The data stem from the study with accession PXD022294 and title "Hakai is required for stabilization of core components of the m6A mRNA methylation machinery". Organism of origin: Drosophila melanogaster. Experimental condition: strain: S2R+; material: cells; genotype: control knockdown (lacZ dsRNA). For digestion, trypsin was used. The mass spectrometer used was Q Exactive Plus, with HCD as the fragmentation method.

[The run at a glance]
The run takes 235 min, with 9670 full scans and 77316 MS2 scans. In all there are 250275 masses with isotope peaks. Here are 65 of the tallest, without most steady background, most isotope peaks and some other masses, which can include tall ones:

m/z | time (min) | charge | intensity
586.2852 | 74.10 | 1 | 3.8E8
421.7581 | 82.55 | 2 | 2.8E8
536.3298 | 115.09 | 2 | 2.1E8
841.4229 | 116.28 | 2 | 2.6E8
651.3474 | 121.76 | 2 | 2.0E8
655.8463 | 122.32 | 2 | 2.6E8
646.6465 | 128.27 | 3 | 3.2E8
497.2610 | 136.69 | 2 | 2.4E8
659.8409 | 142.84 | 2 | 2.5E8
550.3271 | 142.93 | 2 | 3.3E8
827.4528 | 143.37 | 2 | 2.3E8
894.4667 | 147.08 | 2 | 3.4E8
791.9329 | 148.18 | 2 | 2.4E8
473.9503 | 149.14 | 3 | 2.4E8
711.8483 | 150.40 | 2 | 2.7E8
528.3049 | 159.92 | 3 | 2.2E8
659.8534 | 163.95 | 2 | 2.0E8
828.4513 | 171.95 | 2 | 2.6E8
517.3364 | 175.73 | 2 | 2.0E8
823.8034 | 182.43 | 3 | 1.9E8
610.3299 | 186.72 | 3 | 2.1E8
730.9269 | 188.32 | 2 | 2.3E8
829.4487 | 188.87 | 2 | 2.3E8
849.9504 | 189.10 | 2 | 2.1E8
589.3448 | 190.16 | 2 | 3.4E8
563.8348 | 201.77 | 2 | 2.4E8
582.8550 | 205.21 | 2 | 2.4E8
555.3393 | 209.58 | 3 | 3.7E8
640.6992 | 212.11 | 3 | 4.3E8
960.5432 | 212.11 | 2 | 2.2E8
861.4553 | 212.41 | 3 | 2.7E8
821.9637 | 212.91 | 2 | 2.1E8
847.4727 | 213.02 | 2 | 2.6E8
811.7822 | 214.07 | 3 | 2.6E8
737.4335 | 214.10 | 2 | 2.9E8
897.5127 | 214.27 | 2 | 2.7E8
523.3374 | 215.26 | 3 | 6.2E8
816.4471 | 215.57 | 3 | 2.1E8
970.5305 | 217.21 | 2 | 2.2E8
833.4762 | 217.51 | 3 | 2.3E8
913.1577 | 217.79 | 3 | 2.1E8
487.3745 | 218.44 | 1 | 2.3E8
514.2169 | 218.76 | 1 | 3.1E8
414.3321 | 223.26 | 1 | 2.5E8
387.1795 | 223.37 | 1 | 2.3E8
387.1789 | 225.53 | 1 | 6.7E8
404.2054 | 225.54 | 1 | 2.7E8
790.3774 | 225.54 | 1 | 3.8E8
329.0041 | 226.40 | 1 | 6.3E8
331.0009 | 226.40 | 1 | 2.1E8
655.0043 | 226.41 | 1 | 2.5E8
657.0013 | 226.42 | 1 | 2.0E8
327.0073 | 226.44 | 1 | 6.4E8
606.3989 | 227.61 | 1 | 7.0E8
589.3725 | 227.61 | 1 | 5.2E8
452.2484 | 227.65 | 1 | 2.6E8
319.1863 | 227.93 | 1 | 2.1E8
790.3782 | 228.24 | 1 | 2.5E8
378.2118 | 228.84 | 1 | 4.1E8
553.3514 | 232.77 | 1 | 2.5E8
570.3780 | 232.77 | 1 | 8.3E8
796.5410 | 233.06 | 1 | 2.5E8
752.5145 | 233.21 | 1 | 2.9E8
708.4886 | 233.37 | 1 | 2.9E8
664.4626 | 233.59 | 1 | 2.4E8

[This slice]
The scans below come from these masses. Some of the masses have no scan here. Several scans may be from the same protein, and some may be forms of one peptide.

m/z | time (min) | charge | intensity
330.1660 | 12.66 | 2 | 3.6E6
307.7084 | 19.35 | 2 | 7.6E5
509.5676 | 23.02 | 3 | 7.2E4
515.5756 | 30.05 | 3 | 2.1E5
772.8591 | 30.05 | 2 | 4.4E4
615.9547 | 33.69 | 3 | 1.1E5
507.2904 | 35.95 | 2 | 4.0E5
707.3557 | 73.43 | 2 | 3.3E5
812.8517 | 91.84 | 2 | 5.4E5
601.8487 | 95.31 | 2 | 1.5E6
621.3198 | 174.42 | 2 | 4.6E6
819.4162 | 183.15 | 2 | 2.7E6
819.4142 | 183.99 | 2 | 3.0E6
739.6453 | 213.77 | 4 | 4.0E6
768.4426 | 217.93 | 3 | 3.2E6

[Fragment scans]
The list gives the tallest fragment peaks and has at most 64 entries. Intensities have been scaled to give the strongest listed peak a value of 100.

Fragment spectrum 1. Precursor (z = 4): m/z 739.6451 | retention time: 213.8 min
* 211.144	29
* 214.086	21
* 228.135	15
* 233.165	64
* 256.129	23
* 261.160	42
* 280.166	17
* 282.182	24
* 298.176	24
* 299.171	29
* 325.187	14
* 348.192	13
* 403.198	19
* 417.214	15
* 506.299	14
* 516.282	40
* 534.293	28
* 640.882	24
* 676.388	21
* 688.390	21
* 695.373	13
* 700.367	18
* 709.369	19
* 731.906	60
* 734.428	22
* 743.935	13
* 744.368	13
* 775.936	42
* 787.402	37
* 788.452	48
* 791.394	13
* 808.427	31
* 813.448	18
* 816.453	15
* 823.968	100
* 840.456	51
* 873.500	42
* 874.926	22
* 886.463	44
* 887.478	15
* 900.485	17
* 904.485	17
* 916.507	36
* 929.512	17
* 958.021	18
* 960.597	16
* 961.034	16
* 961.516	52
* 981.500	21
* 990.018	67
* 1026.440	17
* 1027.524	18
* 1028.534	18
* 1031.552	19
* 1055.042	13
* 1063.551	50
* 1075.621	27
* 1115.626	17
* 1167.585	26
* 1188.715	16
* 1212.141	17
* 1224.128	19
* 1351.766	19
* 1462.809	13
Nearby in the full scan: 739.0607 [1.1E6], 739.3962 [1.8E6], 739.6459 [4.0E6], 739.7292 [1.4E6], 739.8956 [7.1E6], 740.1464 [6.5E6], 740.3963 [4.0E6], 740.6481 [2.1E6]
Candidates, best first: {"AINPLLDDDDQVALSFIFDKLHSQIK": 0.90}
Source protein: Transcription initiation factor TFIID subunit 1 (Taf1, P51123)
Assigned peaks: 1115.626 [y9] | 688.390 [y11(2+)] | 1462.809 [y12] | 731.906 [y12(2+)] | 788.452 [y13(2+)] | 823.968 [y14(2+)] | 873.500 [y15(2+)] | 1167.585 [y20(2+)] | 1224.128 [y21(2+)] | 886.463 [y23(3+)] | 299.171 [b3] | 325.187 [internal INP] | 348.192 [internal LSF]

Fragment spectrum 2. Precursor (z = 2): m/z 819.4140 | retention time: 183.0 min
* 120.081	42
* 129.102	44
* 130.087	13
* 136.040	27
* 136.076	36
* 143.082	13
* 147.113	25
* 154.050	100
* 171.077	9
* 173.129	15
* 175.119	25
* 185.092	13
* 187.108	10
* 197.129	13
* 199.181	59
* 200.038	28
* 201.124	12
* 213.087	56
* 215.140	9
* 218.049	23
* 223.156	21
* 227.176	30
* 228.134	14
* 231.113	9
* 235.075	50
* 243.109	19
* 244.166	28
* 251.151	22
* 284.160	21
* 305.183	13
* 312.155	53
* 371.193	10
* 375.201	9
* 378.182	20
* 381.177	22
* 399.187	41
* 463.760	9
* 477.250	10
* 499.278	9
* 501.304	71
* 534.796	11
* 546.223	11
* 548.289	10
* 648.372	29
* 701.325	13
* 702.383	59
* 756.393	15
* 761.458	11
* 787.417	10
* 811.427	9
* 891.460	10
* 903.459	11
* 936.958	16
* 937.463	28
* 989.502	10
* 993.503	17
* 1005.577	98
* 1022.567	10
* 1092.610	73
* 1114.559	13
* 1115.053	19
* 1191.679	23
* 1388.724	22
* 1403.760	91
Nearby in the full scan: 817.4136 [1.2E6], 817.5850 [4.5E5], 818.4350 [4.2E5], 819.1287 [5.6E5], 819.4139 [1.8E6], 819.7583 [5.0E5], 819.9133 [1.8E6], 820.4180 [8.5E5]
Candidates, best first: {"SM(ox)PDVSPFLFPVSAK": 0.99}
Source protein: Transcription initiation factor TFIID subunit 1 (Taf1, P51123)
Assigned peaks: 147.113 [y1] | 305.183 [y3] | 501.304 [y5] | 648.372 [y6] | 761.458 [y7] | 1005.577 [y9] | 1092.610 [y10] | 1191.679 [y11] | 1403.760 [y13] | 702.383 [y13(2+)] | 235.075 [b2] | 546.223 [b5] | 129.102 [y1-18] | 130.087 [y1-17] | 201.124 [y2-17] | 171.077 [b2-64] | 787.417 [precursor-64(2+)] | 284.160 [internal VSP] | 312.155 [internal PDV] | 399.187 [internal PDVS] | 120.081 [imm F]

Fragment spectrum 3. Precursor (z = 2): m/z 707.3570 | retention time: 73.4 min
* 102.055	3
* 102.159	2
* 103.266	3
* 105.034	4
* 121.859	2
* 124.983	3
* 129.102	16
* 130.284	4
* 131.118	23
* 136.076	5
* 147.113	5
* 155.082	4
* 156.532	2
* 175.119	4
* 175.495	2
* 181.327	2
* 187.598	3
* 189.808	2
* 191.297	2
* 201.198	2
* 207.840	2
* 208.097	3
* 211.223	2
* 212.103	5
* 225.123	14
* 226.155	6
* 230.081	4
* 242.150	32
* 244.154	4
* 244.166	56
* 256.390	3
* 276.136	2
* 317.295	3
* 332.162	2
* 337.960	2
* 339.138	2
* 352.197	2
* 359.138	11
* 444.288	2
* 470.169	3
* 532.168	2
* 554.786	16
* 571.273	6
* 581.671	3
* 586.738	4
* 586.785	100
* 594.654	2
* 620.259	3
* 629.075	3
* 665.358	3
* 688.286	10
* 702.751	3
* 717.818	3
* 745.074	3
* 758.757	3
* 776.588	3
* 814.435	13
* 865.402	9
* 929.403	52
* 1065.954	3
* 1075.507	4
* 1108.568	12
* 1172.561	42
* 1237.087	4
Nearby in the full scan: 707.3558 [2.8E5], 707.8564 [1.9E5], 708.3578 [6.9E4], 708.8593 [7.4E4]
Candidates, best first: {"LQPGGM(ox)PTSLGDPK": 0.70, "anything else": 0.30}
Source protein: Transcription initiation factor TFIID subunit 1 (Taf1, P51123), if the peptide is right
Assigned peaks: 147.113 [y1] | 244.166 [y2] | 814.435 [y8] | 1075.507 [y11] | 1172.561 [y12] | 586.785 [y12(2+)] | 242.150 [b2] | 129.102 [y1-18] | 226.155 [y2-18] | 1108.568 [y12-64] | 554.786 [y12-64(2+)] | 225.123 [b2-17] | 155.082 [internal PG] | 212.103 [internal PGG] | 359.138 [internal PGGM(ox)] | 571.273 [internal PTSLGD]

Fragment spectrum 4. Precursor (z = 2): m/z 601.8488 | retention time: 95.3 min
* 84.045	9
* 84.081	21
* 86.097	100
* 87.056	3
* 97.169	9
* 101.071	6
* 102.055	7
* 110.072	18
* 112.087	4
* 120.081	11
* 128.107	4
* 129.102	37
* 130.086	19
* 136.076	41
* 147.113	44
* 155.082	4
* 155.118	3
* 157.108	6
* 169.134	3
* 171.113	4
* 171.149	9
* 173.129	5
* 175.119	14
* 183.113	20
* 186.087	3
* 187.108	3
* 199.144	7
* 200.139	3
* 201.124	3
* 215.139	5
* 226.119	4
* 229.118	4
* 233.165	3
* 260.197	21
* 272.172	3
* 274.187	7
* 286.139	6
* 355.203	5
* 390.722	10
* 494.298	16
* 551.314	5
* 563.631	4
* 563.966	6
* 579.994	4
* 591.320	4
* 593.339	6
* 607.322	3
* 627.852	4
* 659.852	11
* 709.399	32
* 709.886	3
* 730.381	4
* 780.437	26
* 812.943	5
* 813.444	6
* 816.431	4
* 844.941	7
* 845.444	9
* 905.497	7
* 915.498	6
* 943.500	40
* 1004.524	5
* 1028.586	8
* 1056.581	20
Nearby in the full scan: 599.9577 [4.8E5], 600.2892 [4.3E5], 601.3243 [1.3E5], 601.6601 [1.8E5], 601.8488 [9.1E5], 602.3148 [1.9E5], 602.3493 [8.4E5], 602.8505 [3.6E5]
Candidates, best first: {"RQPVIDAYIK": 0.90}
Source protein: Transcription initiation factor TFIID subunit 1 (Taf1, P51123)
Assigned peaks: 147.113 [y1] | 260.197 [y2] | 494.298 [y4] | 709.399 [b6] | 355.203 [b6(2+)] | 780.437 [b7] | 390.722 [b7(2+)] | 943.500 [b8] | 1056.581 [b9] | 129.102 [y1-18] | 130.086 [y1-17] | 591.320 [y5-18] | 1028.586 [y9-18] | 593.339 [precursor-17(2+)] | 201.124 [internal ID-28] | 226.119 [internal QP] | 229.118 [internal ID] | 84.045 [imm Q-17] | 84.081 [imm K-17] | 86.097 [imm L/I] | 101.071 [imm Q] | 112.087 [imm R-17] | 136.076 [imm Y]

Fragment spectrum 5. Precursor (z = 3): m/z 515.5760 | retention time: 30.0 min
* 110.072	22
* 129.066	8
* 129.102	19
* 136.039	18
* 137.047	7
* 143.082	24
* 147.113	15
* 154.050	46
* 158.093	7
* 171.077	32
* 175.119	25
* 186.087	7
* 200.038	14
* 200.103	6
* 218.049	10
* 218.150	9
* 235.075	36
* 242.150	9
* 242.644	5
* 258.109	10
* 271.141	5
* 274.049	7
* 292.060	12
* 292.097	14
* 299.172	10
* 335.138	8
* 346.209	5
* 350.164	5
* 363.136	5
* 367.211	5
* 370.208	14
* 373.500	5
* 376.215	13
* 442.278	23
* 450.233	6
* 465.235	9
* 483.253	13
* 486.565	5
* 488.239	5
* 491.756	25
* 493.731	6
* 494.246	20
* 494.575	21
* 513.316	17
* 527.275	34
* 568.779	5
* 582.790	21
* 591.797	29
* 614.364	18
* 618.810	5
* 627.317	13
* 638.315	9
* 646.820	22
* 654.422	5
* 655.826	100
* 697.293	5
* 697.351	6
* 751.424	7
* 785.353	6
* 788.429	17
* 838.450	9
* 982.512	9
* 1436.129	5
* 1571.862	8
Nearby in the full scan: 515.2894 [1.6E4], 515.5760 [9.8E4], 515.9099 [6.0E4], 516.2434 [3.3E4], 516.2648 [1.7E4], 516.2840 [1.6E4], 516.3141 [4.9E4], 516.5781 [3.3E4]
Candidates, best first: {"SM(ox)GAEAGSSHTAPAVR": 0.99}
Source protein: Transcription initiation factor TFIID subunit 1 (Taf1, P51123)
Assigned peaks: 175.119 [y1] | 442.278 [y4] | 513.316 [y5] | 614.364 [y6] | 751.424 [y7] | 376.215 [y7(2+)] | 838.450 [y8] | 982.512 [y10] | 491.756 [y10(2+)] | 527.275 [y11(2+)] | 591.797 [y12(2+)] | 627.317 [y13(2+)] | 655.826 [y14(2+)] | 486.565 [y15(3+)] | 235.075 [b2] | 292.097 [b3] | 363.136 [b4] | 158.093 [y1-17] | 299.172 [y6-17(2+)] | 367.211 [y7-18(2+)] | 582.790 [y12-18(2+)] | 646.820 [y14-18(2+)] | 171.077 [b2-64] | 335.138 [a4] | 494.246 [precursor-64(3+)] | 129.066 [internal GA] | 258.109 [internal GAE] | 110.072 [imm H]

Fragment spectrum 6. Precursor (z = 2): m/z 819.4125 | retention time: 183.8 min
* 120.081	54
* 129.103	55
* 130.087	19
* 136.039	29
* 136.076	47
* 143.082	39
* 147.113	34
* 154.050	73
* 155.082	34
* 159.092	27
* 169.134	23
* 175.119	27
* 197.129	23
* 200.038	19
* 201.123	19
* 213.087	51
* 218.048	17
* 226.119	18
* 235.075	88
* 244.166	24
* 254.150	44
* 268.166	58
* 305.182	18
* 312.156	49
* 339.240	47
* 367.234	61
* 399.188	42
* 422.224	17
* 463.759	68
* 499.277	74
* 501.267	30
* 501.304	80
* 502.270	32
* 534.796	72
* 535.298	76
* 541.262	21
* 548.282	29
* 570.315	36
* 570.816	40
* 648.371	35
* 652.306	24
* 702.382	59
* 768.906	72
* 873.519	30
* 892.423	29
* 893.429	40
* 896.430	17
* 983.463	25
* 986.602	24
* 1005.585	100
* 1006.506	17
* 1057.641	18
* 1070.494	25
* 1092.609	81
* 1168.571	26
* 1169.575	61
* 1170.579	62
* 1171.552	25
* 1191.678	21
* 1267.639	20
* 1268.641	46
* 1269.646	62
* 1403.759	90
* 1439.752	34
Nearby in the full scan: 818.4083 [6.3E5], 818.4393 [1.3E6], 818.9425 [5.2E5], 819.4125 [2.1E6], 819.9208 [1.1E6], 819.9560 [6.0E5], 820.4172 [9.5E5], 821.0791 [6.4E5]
The same precursor as scan 2. Shared peaks include scan 2's y3, y5, y6, y9, y10, y11, y13 and y13(2+).
Candidates, best first: {"SM(ox)PDVSPFLFPVSAK": 0.99}
Source protein: Transcription initiation factor TFIID subunit 1 (Taf1, P51123)
Assigned peaks: 147.113 [y1] | 305.182 [y3] | 501.304 [y5] | 648.371 [y6] | 1005.585 [y9] | 1092.609 [y10] | 1191.678 [y11] | 1403.759 [y13] | 702.382 [y13(2+)] | 235.075 [b2] | 129.103 [y1-18] | 130.087 [y1-17] | 201.123 [y2-17] | 1170.579 [b11-64] | 1269.646 [b12-64] | 312.156 [internal PDV] | 399.188 [internal PDVS] | 120.081 [imm F]

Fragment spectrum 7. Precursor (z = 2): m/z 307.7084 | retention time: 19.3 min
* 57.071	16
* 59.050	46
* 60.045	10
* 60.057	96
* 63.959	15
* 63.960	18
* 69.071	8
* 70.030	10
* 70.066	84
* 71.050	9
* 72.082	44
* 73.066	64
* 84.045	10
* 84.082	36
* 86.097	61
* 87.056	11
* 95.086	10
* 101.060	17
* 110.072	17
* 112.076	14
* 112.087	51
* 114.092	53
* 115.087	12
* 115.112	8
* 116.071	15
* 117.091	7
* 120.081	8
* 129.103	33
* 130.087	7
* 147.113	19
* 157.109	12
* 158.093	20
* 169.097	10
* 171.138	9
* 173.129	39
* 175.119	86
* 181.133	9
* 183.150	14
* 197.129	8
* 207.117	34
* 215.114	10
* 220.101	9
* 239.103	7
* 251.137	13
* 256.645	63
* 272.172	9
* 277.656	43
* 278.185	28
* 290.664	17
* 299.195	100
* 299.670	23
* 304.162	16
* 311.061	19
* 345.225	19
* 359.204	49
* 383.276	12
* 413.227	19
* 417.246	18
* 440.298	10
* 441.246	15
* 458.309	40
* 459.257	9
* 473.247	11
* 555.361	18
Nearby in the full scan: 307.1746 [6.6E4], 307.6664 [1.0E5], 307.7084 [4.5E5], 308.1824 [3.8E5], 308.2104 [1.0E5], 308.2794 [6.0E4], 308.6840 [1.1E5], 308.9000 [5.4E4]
Candidates, best first: no confident match

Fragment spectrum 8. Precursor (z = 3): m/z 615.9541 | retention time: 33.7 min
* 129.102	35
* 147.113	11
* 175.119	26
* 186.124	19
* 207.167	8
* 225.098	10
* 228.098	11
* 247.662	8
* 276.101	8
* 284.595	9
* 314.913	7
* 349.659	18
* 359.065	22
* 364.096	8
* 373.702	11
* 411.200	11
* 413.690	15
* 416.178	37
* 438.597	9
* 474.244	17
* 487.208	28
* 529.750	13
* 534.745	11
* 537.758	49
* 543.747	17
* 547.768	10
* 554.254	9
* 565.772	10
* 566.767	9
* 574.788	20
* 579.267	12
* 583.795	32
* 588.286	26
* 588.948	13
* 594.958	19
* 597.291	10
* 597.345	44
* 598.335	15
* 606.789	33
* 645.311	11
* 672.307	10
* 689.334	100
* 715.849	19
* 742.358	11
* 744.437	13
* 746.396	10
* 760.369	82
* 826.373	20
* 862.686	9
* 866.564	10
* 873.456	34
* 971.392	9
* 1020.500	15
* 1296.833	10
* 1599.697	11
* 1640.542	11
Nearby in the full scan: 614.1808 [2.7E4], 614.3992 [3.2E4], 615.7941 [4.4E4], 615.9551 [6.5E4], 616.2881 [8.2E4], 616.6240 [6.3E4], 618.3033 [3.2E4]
Candidates, best first: {"GKDDPGQQM(ox)LATNNQGR": 0.99}
Source protein: Transcription initiation factor TFIID subunit 1 (Taf1, P51123)
Assigned peaks: 175.119 [y1] | 474.244 [y4] | 588.286 [y5] | 689.334 [y6] | 760.369 [y7] | 873.456 [y8] | 1020.500 [y9] | 715.849 [y13(2+)] | 554.254 [y15(3+)] | 186.124 [b2] | 416.178 [b4] | 349.659 [b7(2+)] | 826.373 [b8] | 413.690 [b8(2+)] | 487.208 [b9(2+)] | 543.747 [b10(2+)] | 579.267 [b11(2+)] | 672.307 [y6-17] | 742.358 [y7-18] | 565.772 [y10-18(2+)] | 534.745 [b10-18(2+)] | 276.101 [internal QM(ox)] | 411.200 [internal PGQQ]

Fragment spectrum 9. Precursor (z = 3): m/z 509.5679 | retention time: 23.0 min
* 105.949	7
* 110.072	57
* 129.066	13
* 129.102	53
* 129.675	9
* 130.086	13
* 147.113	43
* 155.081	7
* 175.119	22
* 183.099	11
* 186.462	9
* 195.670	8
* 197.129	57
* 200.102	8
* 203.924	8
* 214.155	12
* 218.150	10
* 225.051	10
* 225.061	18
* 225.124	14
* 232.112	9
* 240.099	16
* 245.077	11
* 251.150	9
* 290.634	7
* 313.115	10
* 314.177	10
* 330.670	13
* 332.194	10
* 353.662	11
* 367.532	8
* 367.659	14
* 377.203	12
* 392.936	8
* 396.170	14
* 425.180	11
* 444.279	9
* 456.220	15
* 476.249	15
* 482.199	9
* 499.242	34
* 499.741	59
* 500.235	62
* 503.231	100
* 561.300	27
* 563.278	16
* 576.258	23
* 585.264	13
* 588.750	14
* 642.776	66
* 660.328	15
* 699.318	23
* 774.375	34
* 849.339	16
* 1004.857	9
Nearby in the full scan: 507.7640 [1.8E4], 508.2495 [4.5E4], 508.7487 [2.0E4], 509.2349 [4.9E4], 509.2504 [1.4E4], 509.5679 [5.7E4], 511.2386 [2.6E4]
Candidates, best first: {"QLDEEHGGPSGSGGAK as its M+1 isotope": 0.99}
Source protein: Transcription initiation factor TFIID subunit 1 (Taf1, P51123)
Assigned peaks: 147.113 [y1] | 218.150 [y2] | 332.194 [y4] | 476.249 [y6] | 563.278 [y7] | 660.328 [y8] | 330.670 [y8(2+)] | 774.375 [y10] | 456.220 [y11(2+)] | 585.264 [y13(2+)] | 642.776 [y14(2+)] | 699.318 [y15(2+)] | 129.102 [y1-18] | 130.086 [y1-17] | 576.258 [y13-18(2+)] | 225.124 [b2-17] | 367.659 [b6-18(2+)] | 396.170 [b7-18(2+)] | 849.339 [b8-17] | 588.750 [b12-18(2+)] | 214.155 [a2] | 503.231 [precursor-18(3+)] | 129.066 [internal GA] | 155.081 [internal GP] | 245.077 [internal DE] | 110.072 [imm H]

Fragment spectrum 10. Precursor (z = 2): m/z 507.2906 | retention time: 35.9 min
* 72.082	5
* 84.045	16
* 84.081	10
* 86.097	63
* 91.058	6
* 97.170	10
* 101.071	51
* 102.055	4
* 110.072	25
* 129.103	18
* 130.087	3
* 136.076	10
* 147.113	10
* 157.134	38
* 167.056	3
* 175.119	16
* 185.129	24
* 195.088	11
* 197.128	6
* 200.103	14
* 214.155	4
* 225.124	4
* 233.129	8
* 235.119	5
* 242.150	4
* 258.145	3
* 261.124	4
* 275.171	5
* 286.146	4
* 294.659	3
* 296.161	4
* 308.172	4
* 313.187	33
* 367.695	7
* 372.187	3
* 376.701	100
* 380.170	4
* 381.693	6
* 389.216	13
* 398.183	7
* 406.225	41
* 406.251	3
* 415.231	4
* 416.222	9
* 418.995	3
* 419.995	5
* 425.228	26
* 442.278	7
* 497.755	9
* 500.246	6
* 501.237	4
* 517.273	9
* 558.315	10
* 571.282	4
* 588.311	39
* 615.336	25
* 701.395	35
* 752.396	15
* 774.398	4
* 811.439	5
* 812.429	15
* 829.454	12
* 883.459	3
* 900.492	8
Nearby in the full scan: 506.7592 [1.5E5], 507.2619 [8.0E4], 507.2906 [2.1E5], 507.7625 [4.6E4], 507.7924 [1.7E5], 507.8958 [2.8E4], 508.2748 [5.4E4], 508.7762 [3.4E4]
Candidates, best first: {"LAQLAQNQK": 0.99}
Source protein: Transcription initiation factor TFIID subunit 1 (Taf1, P51123)
Assigned peaks: 147.113 [y1] | 275.171 [y2] | 389.216 [y3] | 517.273 [y4] | 588.311 [y5] | 294.659 [y5(2+)] | 701.395 [y6] | 829.454 [y7] | 415.231 [y7(2+)] | 900.492 [y8] | 185.129 [b2] | 313.187 [b3] | 129.103 [y1-18] | 130.087 [y1-17] | 258.145 [y2-17] | 372.187 [y3-17] | 500.246 [y4-17] | 571.282 [y5-17] | 286.146 [y5-17(2+)] | 812.429 [y7-17] | 883.459 [y8-17] | 296.161 [b3-17] | 157.134 [a2] | 84.045 [imm Q-17] | 84.081 [imm K-17] | 86.097 [imm L/I] | 101.071 [imm Q]

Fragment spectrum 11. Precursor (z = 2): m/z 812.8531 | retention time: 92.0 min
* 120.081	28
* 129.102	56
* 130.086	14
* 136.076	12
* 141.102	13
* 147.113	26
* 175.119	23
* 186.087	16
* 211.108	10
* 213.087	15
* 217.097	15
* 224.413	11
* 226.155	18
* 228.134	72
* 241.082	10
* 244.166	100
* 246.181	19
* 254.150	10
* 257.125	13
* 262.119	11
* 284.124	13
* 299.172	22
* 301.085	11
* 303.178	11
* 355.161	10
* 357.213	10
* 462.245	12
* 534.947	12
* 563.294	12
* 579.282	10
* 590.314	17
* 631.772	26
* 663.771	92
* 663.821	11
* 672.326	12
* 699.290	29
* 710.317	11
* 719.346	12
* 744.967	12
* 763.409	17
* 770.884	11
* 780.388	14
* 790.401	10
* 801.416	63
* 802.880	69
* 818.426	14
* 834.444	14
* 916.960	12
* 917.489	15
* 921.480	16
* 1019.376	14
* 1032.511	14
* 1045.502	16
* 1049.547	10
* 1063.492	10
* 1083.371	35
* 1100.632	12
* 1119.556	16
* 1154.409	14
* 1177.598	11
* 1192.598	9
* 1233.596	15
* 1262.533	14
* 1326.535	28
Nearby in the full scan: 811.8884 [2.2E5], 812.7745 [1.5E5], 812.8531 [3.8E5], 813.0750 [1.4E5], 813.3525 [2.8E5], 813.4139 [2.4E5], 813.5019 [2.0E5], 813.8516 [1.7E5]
Candidates, best first: {"INAPADAM(ox)DGM(ox)FDPK": 0.80, "anything else": 0.20}
Source protein: Transcription initiation factor TFIID subunit 1 (Taf1, P51123), if the peptide is right
Assigned peaks: 147.113 [y1] | 244.166 [y2] | 710.317 [y6] | 1326.535 [y12] | 663.771 [y12(2+)] | 699.290 [y13(2+)] | 228.134 [b2] | 299.172 [b3] | 129.102 [y1-18] | 130.086 [y1-17] | 226.155 [y2-18] | 1262.533 [y12-64] | 631.772 [y12-64(2+)] | 211.108 [b2-17] | 284.124 [internal PAD] | 355.161 [internal APAD] | 120.081 [imm F]
Likely interfering peptide: FNQNSDVDINTEVK [z=2] - 246.181 [y2] | 262.119 [b2] | 590.314 [y5] | 818.426 [y7] | 917.489 [y8] | 1119.556 [y10] | 1233.596 [y11]

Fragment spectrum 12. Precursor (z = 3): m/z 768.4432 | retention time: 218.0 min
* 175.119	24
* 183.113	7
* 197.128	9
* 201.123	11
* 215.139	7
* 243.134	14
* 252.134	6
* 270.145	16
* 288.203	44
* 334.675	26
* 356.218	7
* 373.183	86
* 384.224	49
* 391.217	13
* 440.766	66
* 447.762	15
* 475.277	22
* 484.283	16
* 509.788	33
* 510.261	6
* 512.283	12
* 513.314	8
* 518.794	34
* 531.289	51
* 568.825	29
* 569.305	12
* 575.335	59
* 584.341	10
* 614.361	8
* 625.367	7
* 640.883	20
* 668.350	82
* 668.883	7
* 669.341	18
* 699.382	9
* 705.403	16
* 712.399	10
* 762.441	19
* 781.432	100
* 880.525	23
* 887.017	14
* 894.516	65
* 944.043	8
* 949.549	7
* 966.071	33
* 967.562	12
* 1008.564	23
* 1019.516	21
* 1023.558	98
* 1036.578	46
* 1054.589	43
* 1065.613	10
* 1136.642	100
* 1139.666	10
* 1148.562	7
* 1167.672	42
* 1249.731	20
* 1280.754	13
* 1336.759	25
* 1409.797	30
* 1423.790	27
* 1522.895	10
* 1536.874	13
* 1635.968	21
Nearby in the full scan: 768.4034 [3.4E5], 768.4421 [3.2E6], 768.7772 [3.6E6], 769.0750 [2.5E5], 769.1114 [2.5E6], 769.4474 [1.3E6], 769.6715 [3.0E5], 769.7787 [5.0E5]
Candidates, best first: {"RTDPVVVLSSILEIIHNELR": 0.99}
Source protein: Transcription initiation factor TFIID subunit 1 (Taf1, P51123)
Assigned peaks: 175.119 [y1] | 288.203 [y2] | 531.289 [y4] | 668.350 [y5] | 334.675 [y5(2+)] | 781.432 [y6] | 391.217 [y6(2+)] | 894.516 [y7] | 447.762 [y7(2+)] | 1023.558 [y8] | 512.283 [y8(2+)] | 1136.642 [y9] | 568.825 [y9(2+)] | 1249.731 [y10] | 625.367 [y10(2+)] | 1336.759 [y11] | 668.883 [y11(2+)] | 1423.790 [y12] | 712.399 [y12(2+)] | 1536.874 [y13] | 966.071 [y17(2+)] | 373.183 [b3] | 569.305 [b5] | 384.224 [b7(2+)] | 880.525 [b8] | 440.766 [b8(2+)] | 967.562 [b9] | 484.283 [b9(2+)] | 1054.589 [b10] | 1167.672 [b11] | 584.341 [b11(2+)] | 1280.754 [b12] | 640.883 [b12(2+)] | 1409.797 [b13] | 705.403 [b13(2+)] | 1522.895 [b14] | 1635.968 [b15] | 887.017 [b16(2+)] | 944.043 [b17(2+)] | 1008.564 [b18(2+)] | 949.549 [b9-18] | 475.277 [b9-18(2+)] | 1036.578 [b10-18] | 518.794 [b10-18(2+)] | 575.335 [b11-18(2+)] | 762.441 [precursor-18(3+)] | 183.113 [internal LS-18] | 197.128 [internal PV] | 201.123 [internal LS] | 215.139 [internal LE-28] | 243.134 [internal LE] | 356.218 [internal ILE]

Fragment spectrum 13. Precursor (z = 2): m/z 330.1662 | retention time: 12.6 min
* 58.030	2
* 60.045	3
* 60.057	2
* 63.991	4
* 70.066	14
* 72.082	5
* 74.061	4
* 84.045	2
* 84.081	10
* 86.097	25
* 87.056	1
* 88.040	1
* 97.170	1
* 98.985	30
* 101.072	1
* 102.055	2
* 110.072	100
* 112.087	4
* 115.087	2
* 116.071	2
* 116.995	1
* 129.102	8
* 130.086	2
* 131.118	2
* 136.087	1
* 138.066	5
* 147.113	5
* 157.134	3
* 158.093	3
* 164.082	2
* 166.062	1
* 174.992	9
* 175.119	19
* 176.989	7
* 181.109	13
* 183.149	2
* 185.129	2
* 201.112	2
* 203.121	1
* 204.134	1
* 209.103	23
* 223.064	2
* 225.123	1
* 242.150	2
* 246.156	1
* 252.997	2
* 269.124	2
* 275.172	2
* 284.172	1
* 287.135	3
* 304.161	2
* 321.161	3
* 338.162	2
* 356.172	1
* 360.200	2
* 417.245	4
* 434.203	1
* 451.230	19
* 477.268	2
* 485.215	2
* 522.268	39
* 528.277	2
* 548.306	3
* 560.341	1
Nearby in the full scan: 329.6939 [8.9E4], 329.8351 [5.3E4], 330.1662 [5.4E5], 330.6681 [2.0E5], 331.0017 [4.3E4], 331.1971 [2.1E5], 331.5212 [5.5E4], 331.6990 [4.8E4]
Candidates, best first: unidentified

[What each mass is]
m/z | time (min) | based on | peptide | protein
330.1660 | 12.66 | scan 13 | unknown | -
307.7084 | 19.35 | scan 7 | unknown | -
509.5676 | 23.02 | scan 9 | QLDEEHGGPSGSGGAK as its M+1 isotope | Taf1
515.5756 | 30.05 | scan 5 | SM(ox)GAEAGSSHTAPAVR | Taf1
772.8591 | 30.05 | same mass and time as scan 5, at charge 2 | SM(ox)GAEAGSSHTAPAVR | Taf1
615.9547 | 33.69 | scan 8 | GKDDPGQQM(ox)LATNNQGR | Taf1
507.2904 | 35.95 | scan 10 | LAQLAQNQK | Taf1
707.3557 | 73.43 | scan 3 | LQPGGM(ox)PTSLGDPK (uncertain) | Taf1, if the peptide is right
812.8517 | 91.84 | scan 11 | INAPADAM(ox)DGM(ox)FDPK (uncertain) | Taf1, if the peptide is right
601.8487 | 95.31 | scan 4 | RQPVIDAYIK | Taf1
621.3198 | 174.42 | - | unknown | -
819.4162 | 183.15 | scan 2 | SM(ox)PDVSPFLFPVSAK | Taf1
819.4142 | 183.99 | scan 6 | SM(ox)PDVSPFLFPVSAK | Taf1
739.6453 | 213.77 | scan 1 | AINPLLDDDDQVALSFIFDKLHSQIK | Taf1
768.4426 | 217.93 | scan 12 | RTDPVVVLSSILEIIHNELR | Taf1

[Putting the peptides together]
- Scans 1, 2, 4, 5, 6, 8, 9, 10 and 12: 8 peptides of Transcription initiation factor TFIID subunit 1 (Taf1, P51123). These scans cover residues 1177-1192, 1196-1212, 1236-1245, 1292-1300, 1468-1502, 1584-1609 and 1764-1779 of its 2129 residues. Scans 3 and 11 may belong here too.